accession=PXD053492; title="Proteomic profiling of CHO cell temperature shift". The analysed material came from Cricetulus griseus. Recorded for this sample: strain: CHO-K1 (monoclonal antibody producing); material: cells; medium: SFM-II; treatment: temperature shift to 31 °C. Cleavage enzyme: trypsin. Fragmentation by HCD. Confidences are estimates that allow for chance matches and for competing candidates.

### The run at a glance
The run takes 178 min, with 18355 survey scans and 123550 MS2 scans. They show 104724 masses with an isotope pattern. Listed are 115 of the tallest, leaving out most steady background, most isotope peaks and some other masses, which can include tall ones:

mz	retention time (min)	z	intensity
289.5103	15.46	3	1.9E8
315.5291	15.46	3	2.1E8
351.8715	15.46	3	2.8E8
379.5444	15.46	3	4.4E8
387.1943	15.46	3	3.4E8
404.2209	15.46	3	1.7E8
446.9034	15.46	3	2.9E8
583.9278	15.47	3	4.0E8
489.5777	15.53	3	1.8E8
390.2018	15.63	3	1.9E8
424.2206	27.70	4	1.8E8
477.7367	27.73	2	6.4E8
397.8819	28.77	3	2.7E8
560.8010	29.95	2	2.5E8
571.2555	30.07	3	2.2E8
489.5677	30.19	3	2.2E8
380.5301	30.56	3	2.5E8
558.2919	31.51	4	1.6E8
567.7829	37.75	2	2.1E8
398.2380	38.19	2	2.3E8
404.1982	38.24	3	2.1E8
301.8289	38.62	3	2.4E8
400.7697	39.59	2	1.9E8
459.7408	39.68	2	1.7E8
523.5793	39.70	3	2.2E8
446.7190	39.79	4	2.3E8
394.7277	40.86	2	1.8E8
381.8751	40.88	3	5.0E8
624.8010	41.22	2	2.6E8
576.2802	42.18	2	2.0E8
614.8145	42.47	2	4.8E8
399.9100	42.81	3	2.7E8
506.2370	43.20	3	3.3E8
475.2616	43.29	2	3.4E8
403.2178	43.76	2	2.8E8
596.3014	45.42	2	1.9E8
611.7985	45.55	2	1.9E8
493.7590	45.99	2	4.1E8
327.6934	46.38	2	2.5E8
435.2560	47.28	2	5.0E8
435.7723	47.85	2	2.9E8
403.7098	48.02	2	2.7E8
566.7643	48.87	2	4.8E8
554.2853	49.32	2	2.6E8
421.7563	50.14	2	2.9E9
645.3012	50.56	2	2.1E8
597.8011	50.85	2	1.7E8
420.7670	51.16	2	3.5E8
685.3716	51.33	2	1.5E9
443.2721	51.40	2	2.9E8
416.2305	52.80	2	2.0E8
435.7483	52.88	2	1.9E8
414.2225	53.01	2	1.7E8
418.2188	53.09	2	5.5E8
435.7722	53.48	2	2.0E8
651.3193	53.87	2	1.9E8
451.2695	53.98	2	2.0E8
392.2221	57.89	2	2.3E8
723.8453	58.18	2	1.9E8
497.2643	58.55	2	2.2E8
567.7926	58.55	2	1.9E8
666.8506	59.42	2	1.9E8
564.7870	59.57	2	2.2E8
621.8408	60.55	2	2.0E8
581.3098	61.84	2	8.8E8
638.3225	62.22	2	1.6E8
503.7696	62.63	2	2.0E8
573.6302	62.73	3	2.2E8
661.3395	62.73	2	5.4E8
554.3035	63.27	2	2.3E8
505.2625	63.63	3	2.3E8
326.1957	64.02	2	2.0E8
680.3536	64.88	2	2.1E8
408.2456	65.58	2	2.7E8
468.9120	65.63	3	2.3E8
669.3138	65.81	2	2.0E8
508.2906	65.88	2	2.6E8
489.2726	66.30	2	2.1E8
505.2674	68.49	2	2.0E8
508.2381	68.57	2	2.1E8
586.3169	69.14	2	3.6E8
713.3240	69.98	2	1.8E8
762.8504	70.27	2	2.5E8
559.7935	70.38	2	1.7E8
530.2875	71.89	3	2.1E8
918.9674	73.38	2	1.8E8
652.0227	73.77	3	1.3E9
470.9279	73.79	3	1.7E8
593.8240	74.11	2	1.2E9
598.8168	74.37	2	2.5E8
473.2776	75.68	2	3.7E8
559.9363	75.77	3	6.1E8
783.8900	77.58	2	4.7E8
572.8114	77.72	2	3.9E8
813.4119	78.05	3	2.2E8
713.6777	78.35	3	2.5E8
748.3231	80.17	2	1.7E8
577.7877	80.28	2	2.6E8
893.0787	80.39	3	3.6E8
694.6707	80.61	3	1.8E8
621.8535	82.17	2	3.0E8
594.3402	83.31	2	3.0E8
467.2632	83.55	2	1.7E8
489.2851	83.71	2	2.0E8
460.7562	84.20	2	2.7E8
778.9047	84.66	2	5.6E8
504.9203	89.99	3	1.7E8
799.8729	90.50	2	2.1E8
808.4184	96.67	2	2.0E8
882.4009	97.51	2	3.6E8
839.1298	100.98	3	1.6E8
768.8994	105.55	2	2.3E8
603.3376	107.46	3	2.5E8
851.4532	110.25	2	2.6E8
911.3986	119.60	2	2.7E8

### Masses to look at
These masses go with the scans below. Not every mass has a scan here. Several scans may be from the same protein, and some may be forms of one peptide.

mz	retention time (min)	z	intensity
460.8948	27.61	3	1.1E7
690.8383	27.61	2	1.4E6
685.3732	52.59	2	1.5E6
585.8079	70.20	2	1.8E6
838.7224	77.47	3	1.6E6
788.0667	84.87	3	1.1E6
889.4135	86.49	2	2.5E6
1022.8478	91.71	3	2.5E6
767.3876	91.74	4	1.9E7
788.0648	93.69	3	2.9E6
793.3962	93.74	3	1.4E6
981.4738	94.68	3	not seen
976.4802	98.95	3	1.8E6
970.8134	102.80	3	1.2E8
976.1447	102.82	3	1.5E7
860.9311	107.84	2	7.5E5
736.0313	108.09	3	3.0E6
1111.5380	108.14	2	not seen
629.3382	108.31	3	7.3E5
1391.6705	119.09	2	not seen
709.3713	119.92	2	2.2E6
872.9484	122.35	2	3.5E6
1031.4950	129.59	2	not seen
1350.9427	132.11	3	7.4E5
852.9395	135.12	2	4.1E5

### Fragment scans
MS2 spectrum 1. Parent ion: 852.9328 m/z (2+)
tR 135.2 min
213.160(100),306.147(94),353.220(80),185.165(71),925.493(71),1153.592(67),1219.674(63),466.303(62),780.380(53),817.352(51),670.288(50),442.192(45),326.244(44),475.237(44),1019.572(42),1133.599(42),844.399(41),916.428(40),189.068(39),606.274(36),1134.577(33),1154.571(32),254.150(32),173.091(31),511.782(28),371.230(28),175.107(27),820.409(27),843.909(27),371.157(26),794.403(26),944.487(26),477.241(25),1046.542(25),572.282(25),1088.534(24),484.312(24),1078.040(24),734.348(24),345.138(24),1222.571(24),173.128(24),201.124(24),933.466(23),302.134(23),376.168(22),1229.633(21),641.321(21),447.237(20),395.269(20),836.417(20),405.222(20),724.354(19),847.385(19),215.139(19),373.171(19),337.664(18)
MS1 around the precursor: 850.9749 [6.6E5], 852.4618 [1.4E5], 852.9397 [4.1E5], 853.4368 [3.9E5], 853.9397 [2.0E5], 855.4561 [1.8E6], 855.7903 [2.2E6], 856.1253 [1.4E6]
Call: VIISAPSADAPMFVMGV
Confidence: about even
Next best: VILSAPSADAPMFVMGV (about even)
Fragment matches (best match): 175.11 (y2), 185.17 (a2), 213.16 (b2), 306.15 (y3), 326.24 (b3), 345.14 (internal SADA), 371.16 (internal PSAD), 376.17 (internal PMF), 395.27 (b4-H2O), 405.22 (y4), 442.19 (internal PSADA), 466.30 (b5-H2O), 475.24 (internal PMFV), 484.31 (b5), 606.27 (internal PMFVM), 780.38 (y7), 925.49 (b10), 1153.59 (b12)

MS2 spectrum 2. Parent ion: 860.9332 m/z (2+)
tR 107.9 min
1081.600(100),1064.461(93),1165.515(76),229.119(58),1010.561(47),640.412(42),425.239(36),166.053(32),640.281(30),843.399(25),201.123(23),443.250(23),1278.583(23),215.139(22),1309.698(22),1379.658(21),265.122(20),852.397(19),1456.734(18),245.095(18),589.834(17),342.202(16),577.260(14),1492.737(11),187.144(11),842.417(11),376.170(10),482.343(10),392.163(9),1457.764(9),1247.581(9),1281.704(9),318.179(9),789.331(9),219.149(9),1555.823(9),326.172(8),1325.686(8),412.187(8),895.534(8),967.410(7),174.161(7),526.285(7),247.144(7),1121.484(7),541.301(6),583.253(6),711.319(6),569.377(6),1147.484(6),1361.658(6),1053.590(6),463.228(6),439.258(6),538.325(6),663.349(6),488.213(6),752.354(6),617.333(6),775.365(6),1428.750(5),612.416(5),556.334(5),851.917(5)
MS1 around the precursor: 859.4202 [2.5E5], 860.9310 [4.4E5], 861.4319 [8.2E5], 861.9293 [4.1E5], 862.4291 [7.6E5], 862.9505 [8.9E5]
Call: RVIISAPSADAPMFVM(+15.99)
Confidence: about even
Next best: RVILSAPSADAPMFVM(+15.99) (about even)
Fragment matches (best match): 166.05 (y1), 201.12 (y2-CH4SO), 265.12 (y2), 376.17 (internal PMF), 412.19 (y3), 482.34 (b4), 541.30 (b11²⁺), 569.38 (b5), 589.83 (b12²⁺), 612.42 (a6), 640.28 (y5), 640.41 (b6), 711.32 (y6), 895.53 (b9), 1010.56 (b10), 1081.60 (b11), 1309.70 (b13), 1555.82 (b15)

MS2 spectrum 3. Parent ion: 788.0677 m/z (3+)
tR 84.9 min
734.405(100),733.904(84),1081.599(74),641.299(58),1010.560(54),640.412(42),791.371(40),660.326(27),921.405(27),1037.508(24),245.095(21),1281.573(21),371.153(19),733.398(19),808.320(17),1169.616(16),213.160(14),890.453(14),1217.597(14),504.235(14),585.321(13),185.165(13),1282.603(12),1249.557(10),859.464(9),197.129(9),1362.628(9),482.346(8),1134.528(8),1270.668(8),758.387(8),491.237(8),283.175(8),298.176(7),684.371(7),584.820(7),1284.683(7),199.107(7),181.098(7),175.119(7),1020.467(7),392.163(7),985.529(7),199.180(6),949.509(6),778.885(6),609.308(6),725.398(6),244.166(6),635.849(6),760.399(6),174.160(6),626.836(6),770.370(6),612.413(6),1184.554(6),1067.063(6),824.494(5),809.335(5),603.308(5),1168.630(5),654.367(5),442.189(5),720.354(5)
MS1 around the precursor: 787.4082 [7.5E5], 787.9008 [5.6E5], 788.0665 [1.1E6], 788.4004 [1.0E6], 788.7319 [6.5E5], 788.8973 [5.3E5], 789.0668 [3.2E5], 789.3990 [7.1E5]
Call: RVIISAPSADAPM(+15.99)FVMGVNQDK
Confidence: almost certain
Next best: none
Fragment matches: 371.15 (internal PSAD), 392.16 (internal PM(+15.99)F), 442.19 (internal PSADA), 482.35 (b4), 504.24 (y4), 603.31 (y5), 640.41 (b6), 641.30 (y11²⁺), 660.33 (y6), 791.37 (y7), 824.49 (b8), 890.45 (y8), 1010.56 (b10), 1020.47 (y9-NH3), 1037.51 (y9), 1081.60 (b11), 1184.55 (y10), 1217.60 (y11-CH4SO), 1281.57 (y11)

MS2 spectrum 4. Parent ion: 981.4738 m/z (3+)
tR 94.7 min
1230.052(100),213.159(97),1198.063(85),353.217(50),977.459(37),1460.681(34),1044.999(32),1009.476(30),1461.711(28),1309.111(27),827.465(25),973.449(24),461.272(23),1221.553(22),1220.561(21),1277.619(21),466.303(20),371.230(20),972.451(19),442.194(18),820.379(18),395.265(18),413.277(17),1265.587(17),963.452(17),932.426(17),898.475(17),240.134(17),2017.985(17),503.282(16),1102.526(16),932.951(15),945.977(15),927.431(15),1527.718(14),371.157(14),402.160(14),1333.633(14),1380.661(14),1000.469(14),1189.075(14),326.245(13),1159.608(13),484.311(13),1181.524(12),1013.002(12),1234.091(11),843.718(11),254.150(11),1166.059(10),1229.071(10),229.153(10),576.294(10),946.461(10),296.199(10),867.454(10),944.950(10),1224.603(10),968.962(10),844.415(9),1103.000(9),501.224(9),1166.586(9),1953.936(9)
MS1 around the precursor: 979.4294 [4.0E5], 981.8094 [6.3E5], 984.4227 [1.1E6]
Call: VIISAPSADAPM(+15.99)FVM(+15.99)GVNQDKYDNSLK
Confidence: more likely than not
Next best: none
Fragment matches: 213.16 (b2), 326.25 (b3), 371.16 (internal PSAD), 395.27 (b4-H2O), 413.28 (b4), 442.19 (internal PSADA), 461.27 (y4), 466.30 (b5-H2O), 484.31 (b5), 576.29 (y5), 867.45 (y7), 1000.47 (y17-H2O²⁺), 1009.48 (y17²⁺), 1045.00 (y18²⁺), 1102.53 (b21²⁺), 1181.52 (y21²⁺), 1198.06 (y22-CH4SO²⁺), 1221.55 (y22-NH3²⁺), 1224.60 (y10), 1230.05 (y22²⁺), 1265.59 (y23²⁺), 1309.11 (y24²⁺), 1333.63 (b25-NH3²⁺), 1380.66 (y12), 1527.72 (y13), 1953.94 (y17-CH4SO)

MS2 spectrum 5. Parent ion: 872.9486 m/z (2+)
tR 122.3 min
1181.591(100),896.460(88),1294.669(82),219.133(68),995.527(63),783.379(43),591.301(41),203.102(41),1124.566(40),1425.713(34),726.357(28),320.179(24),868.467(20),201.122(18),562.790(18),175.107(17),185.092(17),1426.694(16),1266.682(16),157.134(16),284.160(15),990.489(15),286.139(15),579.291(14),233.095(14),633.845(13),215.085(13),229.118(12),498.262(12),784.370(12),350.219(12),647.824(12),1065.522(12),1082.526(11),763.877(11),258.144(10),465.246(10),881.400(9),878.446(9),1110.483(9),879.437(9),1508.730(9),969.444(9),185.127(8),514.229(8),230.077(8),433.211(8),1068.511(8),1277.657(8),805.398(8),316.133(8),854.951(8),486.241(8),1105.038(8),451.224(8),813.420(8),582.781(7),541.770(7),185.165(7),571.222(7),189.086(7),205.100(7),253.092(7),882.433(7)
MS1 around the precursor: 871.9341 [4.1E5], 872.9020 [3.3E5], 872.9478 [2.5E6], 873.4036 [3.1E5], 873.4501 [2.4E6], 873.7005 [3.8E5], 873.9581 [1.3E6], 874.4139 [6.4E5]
Call: VIHDNFGIVEGLMTTV
Confidence: almost certain
Next best: none
Fragment matches: 175.11 (internal TT-CO), 185.09 (internal TT-H2O), 185.17 (a2), 201.12 (y2-H2O), 203.10 (internal TT), 205.10 (internal MT-CO), 215.09 (internal MT-H2O), 219.13 (y2), 229.12 (internal VE), 230.08 (internal DN), 233.10 (internal MT), 253.09 (internal HD), 286.14 (internal VEG), 320.18 (y3), 350.22 (b3), 433.21 (y4-H2O), 451.22 (y4), 465.25 (b4), 498.26 (b9²⁺), 562.79 (b10²⁺), 579.29 (b5), 582.78 (b11-NH3²⁺), 591.30 (b11²⁺), 726.36 (b6), 763.88 (b14²⁺), 783.38 (b7), 805.40 (b15-H2O²⁺), 868.47 (a8), 878.45 (b8-H2O), 879.44 (b8-NH3), 896.46 (b8), 995.53 (b9), 1124.57 (b10), 1181.59 (b11), 1266.68 (a12), 1277.66 (b12-NH3), 1294.67 (b12), 1425.71 (b13), 1508.73 (b14-H2O)

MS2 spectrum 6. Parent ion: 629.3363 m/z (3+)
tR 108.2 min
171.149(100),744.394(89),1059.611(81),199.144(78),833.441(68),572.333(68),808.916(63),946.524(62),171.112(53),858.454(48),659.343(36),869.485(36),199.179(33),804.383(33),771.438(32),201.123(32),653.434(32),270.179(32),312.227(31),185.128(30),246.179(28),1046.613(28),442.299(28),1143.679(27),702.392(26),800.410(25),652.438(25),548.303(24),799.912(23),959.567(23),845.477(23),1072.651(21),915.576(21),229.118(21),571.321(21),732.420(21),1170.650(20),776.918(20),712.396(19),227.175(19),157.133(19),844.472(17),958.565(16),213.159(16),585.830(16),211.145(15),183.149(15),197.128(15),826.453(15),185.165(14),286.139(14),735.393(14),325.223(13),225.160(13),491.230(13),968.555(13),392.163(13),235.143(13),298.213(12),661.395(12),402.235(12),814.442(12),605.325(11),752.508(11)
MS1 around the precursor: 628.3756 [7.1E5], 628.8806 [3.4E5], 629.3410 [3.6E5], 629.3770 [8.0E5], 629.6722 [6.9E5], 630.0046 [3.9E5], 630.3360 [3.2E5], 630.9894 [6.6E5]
Call: GIVEGLM(+15.99)TTVHAITATQK
Confidence: almost certain
Next best: none
Fragment matches: 171.11 (b2), 270.18 (b3), 286.14 (internal VEG), 548.30 (y5), 585.83 (y11²⁺), 659.34 (y12²⁺), 661.40 (y6), 712.40 (y14-CH4SO²⁺), 732.42 (y7), 735.39 (y14-H2O²⁺), 744.39 (y14²⁺), 776.92 (y15-CH4SO²⁺), 799.91 (y15-H2O²⁺), 800.41 (y15-NH3²⁺), 808.92 (y15²⁺), 826.45 (y16-CH4SO²⁺), 858.45 (y16²⁺), 869.49 (y8), 968.56 (y9), 1170.65 (y11)

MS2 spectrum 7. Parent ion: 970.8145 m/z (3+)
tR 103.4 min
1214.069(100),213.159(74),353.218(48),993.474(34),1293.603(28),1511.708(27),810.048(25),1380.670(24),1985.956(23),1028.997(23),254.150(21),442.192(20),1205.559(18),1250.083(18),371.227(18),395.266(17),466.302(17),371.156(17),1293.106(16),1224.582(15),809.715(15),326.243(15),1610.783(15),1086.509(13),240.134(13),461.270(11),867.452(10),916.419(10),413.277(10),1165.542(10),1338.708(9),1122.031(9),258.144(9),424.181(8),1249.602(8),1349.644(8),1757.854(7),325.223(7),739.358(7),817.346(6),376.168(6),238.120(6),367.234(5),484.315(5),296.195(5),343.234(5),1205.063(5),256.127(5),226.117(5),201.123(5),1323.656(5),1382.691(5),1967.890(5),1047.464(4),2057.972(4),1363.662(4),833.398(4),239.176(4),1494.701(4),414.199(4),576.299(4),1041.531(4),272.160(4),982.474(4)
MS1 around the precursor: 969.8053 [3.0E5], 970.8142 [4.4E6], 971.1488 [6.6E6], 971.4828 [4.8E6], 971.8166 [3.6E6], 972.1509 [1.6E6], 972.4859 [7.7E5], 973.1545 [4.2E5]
Call: VIISAPSADAPMFVMGVNQDKYDNSLK
Confidence: almost certain
Next best: none
Fragment matches: 201.12 (internal IS), 213.16 (b2), 238.12 (internal SAP-H2O), 254.15 (internal ISA-H2O), 256.13 (internal SAP), 272.16 (internal ISA), 326.24 (b3), 371.16 (internal PSAD), 376.17 (internal PMF), 395.27 (b4-H2O), 413.28 (b4), 442.19 (internal PSADA), 461.27 (y4), 466.30 (b5-H2O), 484.32 (b5), 576.30 (y5), 739.36 (y6), 867.45 (y7), 982.47 (y8), 993.47 (y17²⁺), 1029.00 (y18²⁺), 1086.51 (y19²⁺), 1122.03 (y20²⁺), 1165.54 (y21²⁺), 1205.06 (y22-H2O²⁺), 1205.56 (y22-NH3²⁺), 1214.07 (y22²⁺), 1224.58 (y10), 1249.60 (y23²⁺), 1293.11 (y24²⁺), 1293.60 (y24²⁺ 13C), 1323.66 (y11), 1349.64 (y25²⁺), 1363.66 (y12-NH3), 1380.67 (y12), 1382.69 (b26²⁺), 1494.70 (y13-NH3), 1511.71 (y13), 1610.78 (y14), 1757.85 (y15), 1985.96 (y17)

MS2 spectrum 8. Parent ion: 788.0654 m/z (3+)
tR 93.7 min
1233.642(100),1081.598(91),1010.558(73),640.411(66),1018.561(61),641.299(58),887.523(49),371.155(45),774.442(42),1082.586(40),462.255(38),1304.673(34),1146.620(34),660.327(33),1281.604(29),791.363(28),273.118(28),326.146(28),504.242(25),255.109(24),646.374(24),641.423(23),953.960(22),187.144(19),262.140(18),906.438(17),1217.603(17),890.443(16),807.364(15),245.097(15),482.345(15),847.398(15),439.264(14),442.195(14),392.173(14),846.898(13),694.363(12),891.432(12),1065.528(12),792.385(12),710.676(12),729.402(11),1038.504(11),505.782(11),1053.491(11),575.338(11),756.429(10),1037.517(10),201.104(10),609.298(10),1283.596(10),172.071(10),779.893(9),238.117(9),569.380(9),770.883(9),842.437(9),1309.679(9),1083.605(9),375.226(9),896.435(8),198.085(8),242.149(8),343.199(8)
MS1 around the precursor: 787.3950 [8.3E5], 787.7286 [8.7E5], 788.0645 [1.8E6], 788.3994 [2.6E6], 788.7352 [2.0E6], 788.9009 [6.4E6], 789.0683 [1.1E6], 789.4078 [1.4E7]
The same precursor as scan 3, but 9 min later. A modification may sit on another residue here, which would move the fragments between the two sites. Shared peaks include that scan's b4, b6, b10, b11, y4, y6 and y11²⁺.
Call: RVIISAPSADAPMFVM(+15.99)GVNQDK
Confidence: highly likely
Next best: RVIISAPSADAPM(+15.99)FVMGVNQDK (less likely)
Fragment matches (best match): 262.14 (y2), 371.16 (internal PSAD), 439.26 (b9-H2O²⁺), 442.20 (internal PSADA), 482.35 (b4), 504.24 (y4), 505.78 (b10²⁺), 569.38 (b5), 609.30 (y11-CH4SO²⁺), 640.41 (b6), 641.30 (y11²⁺), 660.33 (y6), 807.36 (y7), 842.44 (y8-CH4SO), 906.44 (y8), 1010.56 (b10), 1053.49 (y9), 1081.60 (b11), 1281.60 (y11), 1309.68 (b13)

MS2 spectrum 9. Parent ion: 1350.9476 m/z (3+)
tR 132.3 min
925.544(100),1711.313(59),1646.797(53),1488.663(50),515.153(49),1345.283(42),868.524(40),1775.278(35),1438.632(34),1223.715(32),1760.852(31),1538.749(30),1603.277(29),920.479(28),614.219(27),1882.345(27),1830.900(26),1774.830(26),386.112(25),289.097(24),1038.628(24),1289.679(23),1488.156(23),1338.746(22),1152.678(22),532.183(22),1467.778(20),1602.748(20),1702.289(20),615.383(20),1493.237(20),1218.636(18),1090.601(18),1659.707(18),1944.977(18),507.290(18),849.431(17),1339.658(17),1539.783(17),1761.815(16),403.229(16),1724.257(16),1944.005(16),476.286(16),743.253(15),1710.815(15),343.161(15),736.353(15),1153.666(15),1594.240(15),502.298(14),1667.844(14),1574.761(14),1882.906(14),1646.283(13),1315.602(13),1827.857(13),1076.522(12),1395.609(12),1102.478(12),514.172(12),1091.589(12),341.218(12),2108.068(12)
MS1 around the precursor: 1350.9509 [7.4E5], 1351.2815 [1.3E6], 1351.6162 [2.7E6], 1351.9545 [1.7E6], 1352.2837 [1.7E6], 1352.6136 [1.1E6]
Call: GILGYTEDQVVSC(+57.02)DFNSDSHSSTFDAGAGIALNDNFVK
Confidence: highly likely
Next best: none
Fragment matches: 341.22 (b4), 507.29 (y4), 736.35 (y6), 849.43 (y7), 920.48 (y8), 1076.52 (b10), 1090.60 (y10), 1218.64 (y12), 1289.68 (y13), 1345.28 (p-NH3³⁺), 1438.63 (y27²⁺), 1488.16 (y28²⁺), 1488.66 (y28²⁺ 13C)
Likely co-fragmented peptide: QC(+57.02)NEVESGYYFTTLDHYIYEAEDANLGPGVIVVER (3+), giving 289.10 (b2), 403.23 (y3), 502.30 (y4), 532.18 (b4), 615.38 (y5), 868.52 (y8), 925.54 (y9), 1038.63 (y10), 1467.78 (y14), 1667.84 (y16), 1944.01 (y18)

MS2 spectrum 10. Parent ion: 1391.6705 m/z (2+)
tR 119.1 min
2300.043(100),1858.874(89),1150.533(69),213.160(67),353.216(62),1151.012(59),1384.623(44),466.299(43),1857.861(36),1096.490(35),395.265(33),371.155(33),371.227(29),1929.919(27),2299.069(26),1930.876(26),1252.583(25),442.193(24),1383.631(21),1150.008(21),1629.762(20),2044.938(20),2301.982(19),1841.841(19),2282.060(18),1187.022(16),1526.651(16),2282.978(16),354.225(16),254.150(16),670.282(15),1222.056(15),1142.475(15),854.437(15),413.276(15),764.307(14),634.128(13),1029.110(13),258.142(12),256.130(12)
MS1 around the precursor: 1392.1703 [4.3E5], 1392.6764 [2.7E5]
Against scan 7, the neutral mass is about 128.10 Da lighter. The peaks in common include that scan's b2 and b4. Shifted by that mass: that scan's y10 to 1096.49 (y9 here), y12 to 1252.58 (y11 here), y13 to 1383.63 (y12 here), y15 to 1629.76 (y14 here), y17 to 1857.86 (y16 here).
Call: VIISAPSADAPMFVMGVNQDKYDNSL
Confidence: highly likely
Next best: none
Fragment matches: 213.16 (b2), 256.13 (internal SAP), 371.16 (internal PSAD), 395.27 (b4-H2O), 413.28 (b4), 442.19 (internal PSADA), 466.30 (b5-H2O), 1096.49 (y9), 1150.01 (y21²⁺), 1252.58 (y11), 1383.63 (y12), 1629.76 (y14), 1857.86 (y16), 2299.07 (y21)

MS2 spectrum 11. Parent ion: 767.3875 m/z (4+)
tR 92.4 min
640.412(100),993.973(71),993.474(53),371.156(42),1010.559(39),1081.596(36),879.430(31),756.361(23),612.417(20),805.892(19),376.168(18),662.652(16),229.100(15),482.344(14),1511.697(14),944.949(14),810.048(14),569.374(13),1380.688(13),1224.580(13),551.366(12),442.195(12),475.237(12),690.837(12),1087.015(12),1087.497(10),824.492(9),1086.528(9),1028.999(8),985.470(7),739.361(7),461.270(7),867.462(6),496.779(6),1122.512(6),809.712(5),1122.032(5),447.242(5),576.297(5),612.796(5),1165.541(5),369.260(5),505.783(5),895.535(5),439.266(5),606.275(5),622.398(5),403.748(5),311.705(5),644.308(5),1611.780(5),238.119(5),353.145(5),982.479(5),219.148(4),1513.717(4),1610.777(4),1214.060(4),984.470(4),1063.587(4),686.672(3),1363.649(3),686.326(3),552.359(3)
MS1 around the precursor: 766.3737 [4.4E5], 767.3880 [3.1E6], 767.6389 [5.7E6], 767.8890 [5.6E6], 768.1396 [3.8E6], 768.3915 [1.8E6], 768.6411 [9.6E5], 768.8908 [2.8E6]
Compared with scan 7, the neutral mass is about 156.10 Da heavier. The peaks in common include scan 7's y12, y13, y14, y17²⁺, y18²⁺, y20²⁺, y21²⁺ and y22²⁺. Shifted by that mass: that scan's b2 to 369.26 (b3 here), b3 to 482.34 (b4 here), b4 to 569.37 (b5 here), b5 to 640.41 (b6 here).
Call: RVIISAPSADAPMFVMGVNQDKYDNSLK
Confidence: almost certain
Next best: none
Fragment matches: 229.10 (internal PM), 311.71 (b6-H2O²⁺), 369.26 (b3), 371.16 (internal PSAD), 376.17 (internal PMF), 403.75 (b8-H2O²⁺), 439.27 (b9-H2O²⁺), 442.20 (internal PSADA), 461.27 (y4), 475.24 (internal PMFV), 482.34 (b4), 496.78 (b10-H2O²⁺), 505.78 (b10²⁺), 551.37 (b5-H2O), 569.37 (b5), 576.30 (y5), 606.28 (internal PMFVM), 612.42 (a6), 612.80 (y10²⁺), 622.40 (b6-H2O), 640.41 (b6), 662.65 (y17³⁺), 686.33 (y18³⁺), 690.84 (y12²⁺), 739.36 (y6), 756.36 (y13²⁺), 805.89 (y14²⁺), 809.71 (y22³⁺), 810.05 (y22³⁺ 13C), 824.49 (b8), 867.46 (y7), 879.43 (y15²⁺), 895.54 (b9), 944.95 (y16²⁺), 982.48 (y8), 984.47 (y17-H2O²⁺), 993.47 (y17²⁺), 993.97 (y17²⁺ 13C), 1010.56 (b10), 1029.00 (y18²⁺), 1063.59 (b11-H2O), 1081.60 (b11), 1122.03 (y20²⁺), 1165.54 (y21²⁺), 1214.06 (y22²⁺), 1224.58 (y10), 1363.65 (y12-NH3), 1380.69 (y12), 1511.70 (y13), 1610.78 (y14), 1611.78 (y14 13C)

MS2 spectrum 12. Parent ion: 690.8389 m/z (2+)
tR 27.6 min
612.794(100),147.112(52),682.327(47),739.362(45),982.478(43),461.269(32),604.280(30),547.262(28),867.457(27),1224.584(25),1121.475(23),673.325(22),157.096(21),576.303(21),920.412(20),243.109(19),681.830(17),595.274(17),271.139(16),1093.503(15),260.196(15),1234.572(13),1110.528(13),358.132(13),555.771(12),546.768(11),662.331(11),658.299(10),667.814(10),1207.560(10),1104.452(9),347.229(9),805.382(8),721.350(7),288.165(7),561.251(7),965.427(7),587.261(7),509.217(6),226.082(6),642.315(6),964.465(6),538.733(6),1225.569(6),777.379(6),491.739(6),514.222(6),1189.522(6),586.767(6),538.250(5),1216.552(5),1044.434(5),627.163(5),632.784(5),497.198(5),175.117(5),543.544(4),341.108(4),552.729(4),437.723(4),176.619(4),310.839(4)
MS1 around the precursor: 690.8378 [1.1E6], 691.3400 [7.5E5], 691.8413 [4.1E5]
Relative to scan 7, the neutral mass is about 1529.76 Da lighter. Recurring here: scan 7's y4, y5, y6, y7, y8 and y10.
Call: GVNQDKYDNSLK
Confidence: almost certain
Next best: none
Fragment matches: 147.11 (y1), 157.10 (b2), 243.11 (internal NQ), 260.20 (y2), 271.14 (b3), 347.23 (y3), 358.13 (internal NQD), 461.27 (y4), 491.74 (y8²⁺), 497.20 (b5-NH3), 509.22 (b9-NH3²⁺), 514.22 (b5), 546.77 (y9-H2O²⁺), 547.26 (y9-NH3²⁺), 552.73 (b10-NH3²⁺), 555.77 (y9²⁺), 561.25 (b10²⁺), 576.30 (y5), 604.28 (y10-NH3²⁺), 612.79 (y10²⁺), 642.32 (b6), 662.33 (y11²⁺), 681.83 (p-H2O²⁺), 682.33 (p-NH3²⁺), 721.35 (y6-H2O), 739.36 (y6), 805.38 (b7), 867.46 (y7), 920.41 (b8), 964.47 (y8-H2O), 982.48 (y8), 1093.50 (y9-NH3), 1104.45 (b10-NH3), 1110.53 (y9), 1121.48 (b10), 1207.56 (y10-NH3), 1216.55 (b11-H2O), 1224.58 (y10), 1234.57 (b11)

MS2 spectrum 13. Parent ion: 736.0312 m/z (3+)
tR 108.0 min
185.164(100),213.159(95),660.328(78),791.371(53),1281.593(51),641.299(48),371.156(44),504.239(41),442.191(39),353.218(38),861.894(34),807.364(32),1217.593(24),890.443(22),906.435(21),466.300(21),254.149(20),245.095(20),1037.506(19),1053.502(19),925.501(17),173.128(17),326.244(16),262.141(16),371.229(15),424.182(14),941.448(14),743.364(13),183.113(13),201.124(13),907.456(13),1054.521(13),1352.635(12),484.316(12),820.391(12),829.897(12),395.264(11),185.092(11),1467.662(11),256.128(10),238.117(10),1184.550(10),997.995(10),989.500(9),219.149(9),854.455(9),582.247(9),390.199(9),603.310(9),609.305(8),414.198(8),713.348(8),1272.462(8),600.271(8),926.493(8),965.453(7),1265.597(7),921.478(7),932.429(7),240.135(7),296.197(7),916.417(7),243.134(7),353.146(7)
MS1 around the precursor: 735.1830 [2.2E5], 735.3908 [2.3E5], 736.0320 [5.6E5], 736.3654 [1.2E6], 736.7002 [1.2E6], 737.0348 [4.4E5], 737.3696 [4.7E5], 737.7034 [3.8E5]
Against scan 8, the neutral mass is about 156.10 Da lighter. Recurring here: that scan's y2, y4, y6, y11 and y11²⁺. Shifted by that mass: scan 8's b4 to 326.24 (b3 here), b6 to 484.32 (b5 here), b10 to 854.46 (b9 here), b11 to 925.50 (b10 here).
Call: VIISAPSADAPM(+15.99)FVMGVNQDK
Confidence: more likely than not
Next best: VIISAPSADAPMFVM(+15.99)GVNQDK (less likely)
Fragment matches (best match): 173.13 (internal IS-CO), 183.11 (internal IS-H2O), 185.09 (internal PS), 185.16 (a2), 201.12 (internal IS), 213.16 (b2), 238.12 (internal SAP-H2O), 245.10 (internal PM(+15.99)), 256.13 (internal SAP), 262.14 (y2), 326.24 (b3), 371.16 (internal PSAD), 390.20 (y3), 395.26 (b4-H2O), 442.19 (internal PSADA), 466.30 (b5-H2O), 484.32 (b5), 504.24 (y4), 603.31 (y5), 609.31 (y11-CH4SO²⁺), 641.30 (y11²⁺), 660.33 (y6), 791.37 (y7), 829.90 (y16-CH4SO²⁺), 854.46 (b9), 861.89 (y16²⁺), 890.44 (y8), 925.50 (b10), 932.43 (y18-NH3²⁺), 1037.51 (y9), 1184.55 (y10), 1217.59 (y11-CH4SO), 1281.59 (y11), 1352.64 (y12), 1467.66 (y13)

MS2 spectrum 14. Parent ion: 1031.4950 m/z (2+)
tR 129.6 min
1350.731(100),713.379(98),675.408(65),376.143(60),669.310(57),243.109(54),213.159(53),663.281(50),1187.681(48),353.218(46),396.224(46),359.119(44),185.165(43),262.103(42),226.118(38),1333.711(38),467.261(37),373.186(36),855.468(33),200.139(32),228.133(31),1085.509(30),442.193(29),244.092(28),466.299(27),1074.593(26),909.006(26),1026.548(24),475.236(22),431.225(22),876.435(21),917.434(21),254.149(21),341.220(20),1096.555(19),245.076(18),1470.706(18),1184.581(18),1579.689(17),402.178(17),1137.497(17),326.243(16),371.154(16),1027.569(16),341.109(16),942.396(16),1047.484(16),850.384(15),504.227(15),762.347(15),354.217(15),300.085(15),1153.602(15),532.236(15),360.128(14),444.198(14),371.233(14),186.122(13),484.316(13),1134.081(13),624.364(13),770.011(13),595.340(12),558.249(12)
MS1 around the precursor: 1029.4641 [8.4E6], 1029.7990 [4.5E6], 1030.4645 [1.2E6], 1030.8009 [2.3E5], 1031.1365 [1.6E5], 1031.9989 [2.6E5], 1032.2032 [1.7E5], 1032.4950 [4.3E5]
Against scan 10, this peptide measures about 720.35 Da lighter. Shared peaks include scan 10's b2. Shifted by that mass: scan 10's y9 to 376.14 (y3 here), y11 to 532.24 (y5 here), y12 to 663.28 (y6 here), y16 to 1137.50 (y10 here).
Call: VIISAPSADAPMFVMGVNQD
Confidence: almost certain
Next best: none
Fragment matches: 185.17 (a2), 213.16 (b2), 244.09 (y2-H2O), 245.08 (y2-NH3), 262.10 (y2), 326.24 (b3), 359.12 (y3-NH3), 371.15 (internal PSAD), 376.14 (y3), 402.18 (internal MGVN), 442.19 (internal PSADA), 466.30 (b5-H2O), 475.24 (internal PMFV), 484.32 (b5), 532.24 (y5), 663.28 (y6), 762.35 (y7), 1137.50 (y10), 1153.60 (b12)

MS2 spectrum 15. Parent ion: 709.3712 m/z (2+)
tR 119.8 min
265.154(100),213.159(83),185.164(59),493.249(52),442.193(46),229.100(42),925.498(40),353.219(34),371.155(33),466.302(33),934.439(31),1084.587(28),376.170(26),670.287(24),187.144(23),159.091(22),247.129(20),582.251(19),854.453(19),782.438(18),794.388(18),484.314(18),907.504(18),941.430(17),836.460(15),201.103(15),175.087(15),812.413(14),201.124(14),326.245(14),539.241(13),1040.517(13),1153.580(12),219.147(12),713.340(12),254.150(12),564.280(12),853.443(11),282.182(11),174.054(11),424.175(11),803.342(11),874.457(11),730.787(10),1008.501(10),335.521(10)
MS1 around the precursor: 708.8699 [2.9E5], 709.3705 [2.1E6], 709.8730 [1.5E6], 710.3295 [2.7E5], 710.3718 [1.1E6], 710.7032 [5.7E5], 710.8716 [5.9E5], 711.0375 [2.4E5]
Relative to scan 14, this peptide measures about 644.25 Da lighter. The peaks in common include scan 14's b2, b3, b5 and b12. Moved by the same mass: that scan's y10 to 493.25 (y4 here).
Call: VIISAPSADAPMFV
Confidence: more likely than not
Next best: VILSAPSADAPMFV (less likely)
Fragment matches (best match): 185.16 (a2), 201.10 (internal PM-CO), 201.12 (internal IS), 213.16 (b2), 229.10 (internal PM), 265.15 (y2), 326.25 (b3), 371.16 (internal PSAD), 376.17 (internal PMF), 442.19 (internal PSADA), 466.30 (b5-H2O), 484.31 (b5), 493.25 (y4), 564.28 (y5), 836.46 (b9-H2O), 854.45 (b9), 907.50 (b10-H2O), 925.50 (b10), 934.44 (y9), 1153.58 (b12)

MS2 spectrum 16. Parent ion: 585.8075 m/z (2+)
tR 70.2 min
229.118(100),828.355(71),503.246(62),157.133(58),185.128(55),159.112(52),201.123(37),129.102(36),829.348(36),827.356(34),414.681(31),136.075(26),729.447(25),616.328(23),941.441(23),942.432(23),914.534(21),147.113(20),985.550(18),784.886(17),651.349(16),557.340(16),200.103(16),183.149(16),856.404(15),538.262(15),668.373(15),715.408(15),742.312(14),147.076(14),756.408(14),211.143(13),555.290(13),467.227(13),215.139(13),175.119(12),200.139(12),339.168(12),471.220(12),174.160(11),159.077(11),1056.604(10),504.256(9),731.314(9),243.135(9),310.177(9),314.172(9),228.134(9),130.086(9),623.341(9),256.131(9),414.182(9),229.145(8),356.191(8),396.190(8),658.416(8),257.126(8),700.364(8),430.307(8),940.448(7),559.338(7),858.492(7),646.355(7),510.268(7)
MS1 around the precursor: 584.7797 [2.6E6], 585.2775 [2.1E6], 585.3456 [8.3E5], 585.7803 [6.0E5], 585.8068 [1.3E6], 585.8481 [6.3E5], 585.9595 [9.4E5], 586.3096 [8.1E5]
Call: GAAQNIIPASTGA
Confidence: more likely than not
Next best: none
Fragment matches: 147.08 (y2), 200.10 (b3), 503.25 (y6), 538.26 (b6-NH3), 555.29 (b6), 616.33 (y7), 651.35 (b7-NH3), 668.37 (b7)

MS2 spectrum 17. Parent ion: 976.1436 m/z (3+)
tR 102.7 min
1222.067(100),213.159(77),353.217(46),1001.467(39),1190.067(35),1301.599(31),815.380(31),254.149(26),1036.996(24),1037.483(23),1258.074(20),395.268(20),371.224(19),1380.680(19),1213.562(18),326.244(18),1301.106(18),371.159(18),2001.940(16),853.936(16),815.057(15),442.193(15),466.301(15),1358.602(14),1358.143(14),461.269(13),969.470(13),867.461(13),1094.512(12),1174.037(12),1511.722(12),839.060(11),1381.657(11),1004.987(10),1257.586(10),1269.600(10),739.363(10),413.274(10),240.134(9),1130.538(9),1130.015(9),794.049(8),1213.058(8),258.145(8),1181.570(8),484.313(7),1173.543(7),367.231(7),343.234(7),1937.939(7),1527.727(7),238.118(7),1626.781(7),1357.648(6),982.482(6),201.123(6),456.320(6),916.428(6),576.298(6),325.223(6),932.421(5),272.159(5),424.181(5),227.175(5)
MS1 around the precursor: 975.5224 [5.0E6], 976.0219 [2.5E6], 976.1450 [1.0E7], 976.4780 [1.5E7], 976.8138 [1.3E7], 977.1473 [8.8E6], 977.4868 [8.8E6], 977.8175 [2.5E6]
Relative to scan 7, this peptide measures about 15.99 Da heavier. Recurring here: that scan's b4, b5, y4, y5, y6, y7, y8 and y12. Moved by the same mass, divided by the ion's charge: that scan's y13 to 1527.73, y14 to 1626.78, y17 to 2001.94, y17²⁺ to 1001.47, y18²⁺ to 1037.00.
Call: VIISAPSADAPMFVM(+15.99)GVNQDKYDNSLK
Confidence: more likely than not
Next best: VIISAPSADAPM(+15.99)FVMGVNQDKYDNSLK (less likely)
Fragment matches (best match): 201.12 (internal IS), 213.16 (b2), 227.18 (internal II), 254.15 (internal ISA-H2O), 272.16 (internal ISA), 326.24 (b3), 371.16 (internal PSAD), 395.27 (b4-H2O), 413.27 (b4), 442.19 (internal PSADA), 456.32 (a5), 461.27 (y4), 466.30 (b5-H2O), 484.31 (b5), 576.30 (y5), 739.36 (y6), 867.46 (y7), 969.47 (y17-CH4SO²⁺), 982.48 (y8), 1001.47 (y17²⁺), 1004.99 (y18-CH4SO²⁺), 1037.00 (y18²⁺), 1094.51 (y19²⁺), 1130.02 (y20²⁺), 1173.54 (y21²⁺), 1174.04 (y21²⁺ 13C), 1190.07 (y22-CH4SO²⁺), 1213.06 (y22-H2O²⁺), 1213.56 (y22-NH3²⁺), 1222.07 (y22²⁺), 1257.59 (y23²⁺), 1301.11 (y24²⁺), 1301.60 (y24²⁺ 13C), 1357.65 (y25²⁺), 1358.14 (y25²⁺ 13C), 1380.68 (y12), 1381.66 (b26-H2O²⁺), 1527.73 (y13), 1626.78 (y14), 1937.94 (y17-CH4SO), 2001.94 (y17)

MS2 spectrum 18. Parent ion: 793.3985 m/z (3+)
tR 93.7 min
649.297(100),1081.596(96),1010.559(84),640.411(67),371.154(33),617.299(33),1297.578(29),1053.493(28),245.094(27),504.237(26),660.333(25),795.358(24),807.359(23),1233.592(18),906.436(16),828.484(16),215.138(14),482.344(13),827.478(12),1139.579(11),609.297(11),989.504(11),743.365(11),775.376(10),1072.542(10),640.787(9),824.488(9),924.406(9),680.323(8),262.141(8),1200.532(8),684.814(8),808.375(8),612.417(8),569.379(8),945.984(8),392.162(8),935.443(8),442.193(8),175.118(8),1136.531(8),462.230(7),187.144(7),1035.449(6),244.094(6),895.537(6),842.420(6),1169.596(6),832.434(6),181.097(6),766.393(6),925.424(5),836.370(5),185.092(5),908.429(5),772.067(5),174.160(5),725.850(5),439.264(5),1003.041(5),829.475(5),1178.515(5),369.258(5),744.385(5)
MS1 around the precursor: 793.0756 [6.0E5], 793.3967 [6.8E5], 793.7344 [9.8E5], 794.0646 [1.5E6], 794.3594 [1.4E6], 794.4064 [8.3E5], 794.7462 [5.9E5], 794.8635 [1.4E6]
Relative to scan 3, this peptide measures about 15.99 Da heavier. The peaks in common include that scan's b4, b6, b8, b10, b11, y4 and y6. Moved by the same mass: scan 3's y7 to 807.36, y8 to 906.44, y9 to 1053.49, y10 to 1200.53, y11 to 1297.58.
Call: RVIISAPSADAPM(+15.99)FVM(+15.99)GVNQDK
Confidence: almost certain
Next best: none
Fragment matches: 185.09 (internal PS), 244.09 (internal QD), 245.09 (internal PM(+15.99)), 262.14 (y2), 369.26 (b3), 371.15 (internal PSAD), 392.16 (internal PM(+15.99)F), 439.26 (b9-H2O²⁺), 442.19 (internal PSADA), 482.34 (b4), 504.24 (y4), 569.38 (b5), 612.42 (a6), 617.30 (y11-CH4SO²⁺), 640.41 (b6), 640.79 (y11-NH3²⁺), 649.30 (y11²⁺), 660.33 (y6), 684.81 (y12²⁺), 743.37 (y7-CH4SO), 772.07 (p-CH4SO³⁺), 807.36 (y7), 824.49 (b8), 895.54 (b9), 906.44 (y8), 989.50 (y9-CH4SO), 1010.56 (b10), 1053.49 (y9), 1081.60 (b11), 1136.53 (y10-CH4SO), 1200.53 (y10), 1233.59 (y11-CH4SO), 1297.58 (y11)

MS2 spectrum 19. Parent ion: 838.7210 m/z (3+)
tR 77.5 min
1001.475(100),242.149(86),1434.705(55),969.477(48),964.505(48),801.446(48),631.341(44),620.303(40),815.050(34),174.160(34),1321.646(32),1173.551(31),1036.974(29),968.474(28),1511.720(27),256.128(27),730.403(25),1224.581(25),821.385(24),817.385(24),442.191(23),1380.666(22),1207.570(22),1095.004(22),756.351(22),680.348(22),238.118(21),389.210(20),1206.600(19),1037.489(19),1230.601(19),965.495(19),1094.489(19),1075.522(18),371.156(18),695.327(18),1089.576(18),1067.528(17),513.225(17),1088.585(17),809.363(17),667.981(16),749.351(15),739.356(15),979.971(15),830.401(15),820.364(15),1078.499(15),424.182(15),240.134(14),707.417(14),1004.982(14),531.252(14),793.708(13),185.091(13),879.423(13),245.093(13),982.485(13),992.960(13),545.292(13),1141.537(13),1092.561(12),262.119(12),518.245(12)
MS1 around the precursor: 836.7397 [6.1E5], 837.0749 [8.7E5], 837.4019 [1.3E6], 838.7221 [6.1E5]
Against scan 7, this peptide measures about 396.28 Da lighter. The peaks in common include scan 7's y6, y8, y10, y12 and y13.
Call: APSADAPM(+15.99)FVMGVNQDKYDNSLK
Confidence: highly likely
Next best: none
Fragment matches: 238.12 (b3-H2O), 256.13 (b3), 371.16 (internal PSAD), 424.18 (b5-H2O), 442.19 (b5), 513.23 (b6), 739.36 (y6), 756.35 (y13²⁺), 817.39 (p-CH4SO³⁺), 879.42 (y15²⁺), 982.49 (y8), 992.96 (y17-NH3²⁺), 1001.48 (y17²⁺), 1004.98 (y18-CH4SO²⁺), 1036.97 (y18²⁺), 1094.49 (y19²⁺), 1141.54 (y21-CH4SO²⁺), 1173.55 (y21²⁺), 1207.57 (y10-NH3), 1224.58 (y10), 1380.67 (y12), 1511.72 (y13)

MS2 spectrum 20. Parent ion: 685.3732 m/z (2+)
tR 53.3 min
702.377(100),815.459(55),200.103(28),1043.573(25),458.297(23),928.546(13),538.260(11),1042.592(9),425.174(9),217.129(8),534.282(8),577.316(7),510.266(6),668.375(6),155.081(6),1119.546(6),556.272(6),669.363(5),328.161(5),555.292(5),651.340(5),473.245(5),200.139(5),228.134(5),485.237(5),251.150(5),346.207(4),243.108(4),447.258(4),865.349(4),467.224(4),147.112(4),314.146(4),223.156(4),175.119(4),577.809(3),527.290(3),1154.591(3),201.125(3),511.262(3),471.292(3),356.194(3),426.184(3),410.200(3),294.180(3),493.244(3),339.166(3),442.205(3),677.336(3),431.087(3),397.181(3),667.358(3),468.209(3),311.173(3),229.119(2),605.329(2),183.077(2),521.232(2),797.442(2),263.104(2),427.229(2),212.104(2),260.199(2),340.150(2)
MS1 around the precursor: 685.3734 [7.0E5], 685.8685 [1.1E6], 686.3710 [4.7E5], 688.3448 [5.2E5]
Call: GAAQNIIPASTGAAK
Confidence: almost certain
Next best: none
Fragment matches: 147.11 (y1), 200.10 (b3), 200.14 (y2-H2O), 201.13 (y2-NH3), 228.13 (internal NI), 243.11 (internal QN), 314.15 (internal AQN), 328.16 (b4), 346.21 (y4), 356.19 (internal QNI), 425.17 (b5-NH3), 427.23 (internal AQNI), 442.21 (b5), 447.26 (y5), 485.24 (internal PASTGA), 527.29 (a6), 534.28 (y6), 538.26 (b6-NH3), 555.29 (b6), 577.32 (y12-NH3²⁺), 605.33 (y7), 651.34 (b7-NH3), 668.38 (b7), 702.38 (y8), 797.44 (y9-H2O), 815.46 (y9), 928.55 (y10), 1042.59 (y11)

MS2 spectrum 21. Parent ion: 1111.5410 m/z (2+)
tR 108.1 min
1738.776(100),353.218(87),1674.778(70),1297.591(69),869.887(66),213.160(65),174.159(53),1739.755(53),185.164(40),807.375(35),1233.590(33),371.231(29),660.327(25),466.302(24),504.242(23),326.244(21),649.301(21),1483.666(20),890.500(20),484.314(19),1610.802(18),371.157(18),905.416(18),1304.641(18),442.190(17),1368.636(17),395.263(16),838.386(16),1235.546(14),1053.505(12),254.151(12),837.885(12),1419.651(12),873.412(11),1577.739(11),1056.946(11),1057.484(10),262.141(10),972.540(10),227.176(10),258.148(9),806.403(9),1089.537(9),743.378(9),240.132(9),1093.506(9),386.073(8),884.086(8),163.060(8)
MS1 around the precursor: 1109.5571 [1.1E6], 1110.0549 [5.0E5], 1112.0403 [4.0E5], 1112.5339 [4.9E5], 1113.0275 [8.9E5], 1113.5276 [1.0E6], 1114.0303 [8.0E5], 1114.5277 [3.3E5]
Relative to scan 8, the neutral mass is about 140.11 Da lighter. The peaks in common include that scan's y2, y4, y6, y7 and y9.
Call: VIISAPSADAPM(+15.99)FVM(+15.99)GVNQDK
Confidence: almost certain
Next best: none
Fragment matches: 185.16 (a2), 213.16 (b2), 227.18 (internal II), 262.14 (y2), 326.24 (b3), 371.16 (internal PSAD), 395.26 (b4-H2O), 466.30 (b5-H2O), 484.31 (b5), 504.24 (y4), 649.30 (y11²⁺), 660.33 (y6), 807.38 (y7), 869.89 (y16²⁺), 873.41 (y17-CH4SO²⁺), 905.42 (y17²⁺), 1053.51 (y9), 1233.59 (y11-CH4SO), 1297.59 (y11), 1304.64 (y12-CH4SO), 1368.64 (y12), 1419.65 (y13-CH4SO), 1483.67 (y13), 1577.74 (y15-CH4SO), 1674.78 (y16-CH4SO), 1738.78 (y16)

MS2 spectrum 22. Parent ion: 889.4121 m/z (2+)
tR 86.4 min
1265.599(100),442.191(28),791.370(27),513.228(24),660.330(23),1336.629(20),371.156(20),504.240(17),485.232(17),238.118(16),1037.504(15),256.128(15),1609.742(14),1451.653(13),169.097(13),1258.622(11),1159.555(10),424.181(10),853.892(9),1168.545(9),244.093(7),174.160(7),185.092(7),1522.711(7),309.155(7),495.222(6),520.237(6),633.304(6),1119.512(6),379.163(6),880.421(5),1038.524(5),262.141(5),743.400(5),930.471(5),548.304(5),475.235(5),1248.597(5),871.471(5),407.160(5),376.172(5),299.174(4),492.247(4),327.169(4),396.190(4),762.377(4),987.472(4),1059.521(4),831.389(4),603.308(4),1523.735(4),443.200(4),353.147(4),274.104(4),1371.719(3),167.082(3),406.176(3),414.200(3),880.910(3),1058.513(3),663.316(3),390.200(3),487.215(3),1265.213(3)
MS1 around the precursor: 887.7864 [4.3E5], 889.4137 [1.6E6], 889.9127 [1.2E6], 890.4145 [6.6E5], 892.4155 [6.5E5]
Relative to scan 21, the neutral mass is about 444.26 Da lighter. Shared peaks include that scan's y2, y4 and y6.
Call: APSADAPMFVMGVNQDK
Confidence: almost certain
Next best: none
Fragment matches: 167.08 (internal PS-H2O), 169.10 (b2), 185.09 (internal PS), 238.12 (b3-H2O), 244.09 (internal QD), 256.13 (b3), 262.14 (y2), 274.10 (internal SAD), 309.16 (b4-H2O), 327.17 (b4), 371.16 (internal PSAD), 390.20 (y3), 414.20 (a5), 424.18 (b5-H2O), 442.19 (b5), 475.24 (internal PMFV), 485.23 (a6), 487.22 (y4-NH3), 495.22 (b6-H2O), 504.24 (y4), 513.23 (b6), 603.31 (y5), 633.30 (y11²⁺), 660.33 (y6), 791.37 (y7), 853.89 (y16²⁺), 880.42 (p-H2O²⁺), 880.91 (p-NH3²⁺), 987.47 (b10), 1037.50 (y9), 1168.55 (y10), 1265.60 (y11), 1336.63 (y12), 1451.65 (y13), 1522.71 (y14), 1609.74 (y15)

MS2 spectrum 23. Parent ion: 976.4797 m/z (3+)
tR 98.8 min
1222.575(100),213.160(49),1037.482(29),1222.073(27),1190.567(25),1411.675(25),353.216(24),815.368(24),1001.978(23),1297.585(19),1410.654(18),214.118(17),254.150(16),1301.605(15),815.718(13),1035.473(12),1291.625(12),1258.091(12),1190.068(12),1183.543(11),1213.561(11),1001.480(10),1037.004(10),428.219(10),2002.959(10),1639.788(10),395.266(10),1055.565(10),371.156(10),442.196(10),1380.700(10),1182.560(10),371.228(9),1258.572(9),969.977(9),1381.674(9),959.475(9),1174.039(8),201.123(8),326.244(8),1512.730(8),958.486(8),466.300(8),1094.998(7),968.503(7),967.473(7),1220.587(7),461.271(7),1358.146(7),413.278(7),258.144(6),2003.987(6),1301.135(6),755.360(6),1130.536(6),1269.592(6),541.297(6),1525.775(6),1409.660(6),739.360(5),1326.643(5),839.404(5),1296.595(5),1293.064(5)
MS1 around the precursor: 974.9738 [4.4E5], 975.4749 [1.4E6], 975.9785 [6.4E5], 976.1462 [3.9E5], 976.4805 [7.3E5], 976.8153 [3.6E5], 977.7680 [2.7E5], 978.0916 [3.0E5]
Call: VIISAPSADAPM(+15.99)FVMGVN(+0.98)QDKYDNSLK
Confidence: about even
Next best: VIISAPSADAPM(+15.99)FVMGVNQ(+0.98)DKYDNSLK (less likely); VIISAPSADAPMFVM(+15.99)GVN(+0.98)QDKYDNSLK (less likely)
Fragment matches (best match): 201.12 (internal IS), 213.16 (b2), 326.24 (b3), 371.16 (internal PSAD), 395.27 (b4-H2O), 413.28 (b4), 442.20 (internal PSADA), 461.27 (y4), 466.30 (b5-H2O), 739.36 (y6), 969.98 (y17-CH4SO²⁺), 1001.98 (y17²⁺), 1037.48 (y18²⁺), 1095.00 (y19²⁺), 1130.54 (y20²⁺), 1174.04 (y21²⁺), 1190.57 (y22-CH4SO²⁺), 1213.56 (y22-H2O²⁺), 1222.58 (y22²⁺), 1258.09 (y23²⁺), 1293.06 (y24-NH3²⁺), 1301.61 (y24²⁺), 1358.15 (y25²⁺), 1381.67 (y12), 1512.73 (y13), 2002.96 (y17)

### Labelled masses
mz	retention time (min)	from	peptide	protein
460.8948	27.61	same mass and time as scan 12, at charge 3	GVNQDKYDNSLK	GAPDH
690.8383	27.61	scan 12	GVNQDKYDNSLK	GAPDH
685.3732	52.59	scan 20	GAAQNIIPASTGAAK	GAPDH
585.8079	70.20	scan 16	GAAQNIIPASTGA (uncertain)	GAPDH, if the peptide is right
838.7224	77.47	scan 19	APSADAPM(+15.99)FVMGVNQDKYDNSLK	GAPDH
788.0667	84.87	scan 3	RVIISAPSADAPM(+15.99)FVMGVNQDK	GAPDH
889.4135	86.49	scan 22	APSADAPMFVMGVNQDK	GAPDH
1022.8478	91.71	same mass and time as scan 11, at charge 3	RVIISAPSADAPMFVMGVNQDKYDNSLK	GAPDH
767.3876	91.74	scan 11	RVIISAPSADAPMFVMGVNQDKYDNSLK	GAPDH
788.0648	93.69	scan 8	RVIISAPSADAPMFVM(+15.99)GVNQDK (site uncertain)	GAPDH
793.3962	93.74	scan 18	RVIISAPSADAPM(+15.99)FVM(+15.99)GVNQDK	GAPDH
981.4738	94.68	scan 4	VIISAPSADAPM(+15.99)FVM(+15.99)GVNQDKYDNSLK (uncertain)	GAPDH, if the peptide is right
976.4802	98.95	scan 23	VIISAPSADAPM(+15.99)FVMGVN(+0.98)QDKYDNSLK (site uncertain)	GAPDH
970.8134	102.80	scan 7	VIISAPSADAPMFVMGVNQDKYDNSLK	GAPDH
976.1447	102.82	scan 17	VIISAPSADAPMFVM(+15.99)GVNQDKYDNSLK (site uncertain)	GAPDH
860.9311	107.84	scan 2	RVIISAPSADAPMFVM(+15.99) (I or L uncertain)	GAPDH
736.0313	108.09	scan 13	VIISAPSADAPM(+15.99)FVMGVNQDK (site uncertain)	GAPDH
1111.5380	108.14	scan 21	VIISAPSADAPM(+15.99)FVM(+15.99)GVNQDK	GAPDH
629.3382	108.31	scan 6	GIVEGLM(+15.99)TTVHAITATQK	GAPDH
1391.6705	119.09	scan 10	VIISAPSADAPMFVMGVNQDKYDNSL	GAPDH
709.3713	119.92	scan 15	VIISAPSADAPMFV (I or L uncertain)	GAPDH
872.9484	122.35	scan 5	VIHDNFGIVEGLMTTV	GAPDH
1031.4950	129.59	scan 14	VIISAPSADAPMFVMGVNQD	GAPDH
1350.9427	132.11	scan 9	GILGYTEDQVVSC(+57.02)DFNSDSHSSTFDAGAGIALNDNFVK	GAPDH
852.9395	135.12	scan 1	VIISAPSADAPMFVMGV (I or L uncertain)	GAPDH

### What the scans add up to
- Scans 1, 2, 3, 5, 6, 7, 8, 9, 10, 11, 12, 13, 14, 15, 17, 18, 19, 20, 21, 22 and 23: 16 peptides of Glyceraldehyde-3-phosphate dehydrogenase (GAPDH, P17244). These scans cover residues 116-143, 161-184, 199-213 and 270-307 of its 333 residues. Scans 4 and 16 may belong here too.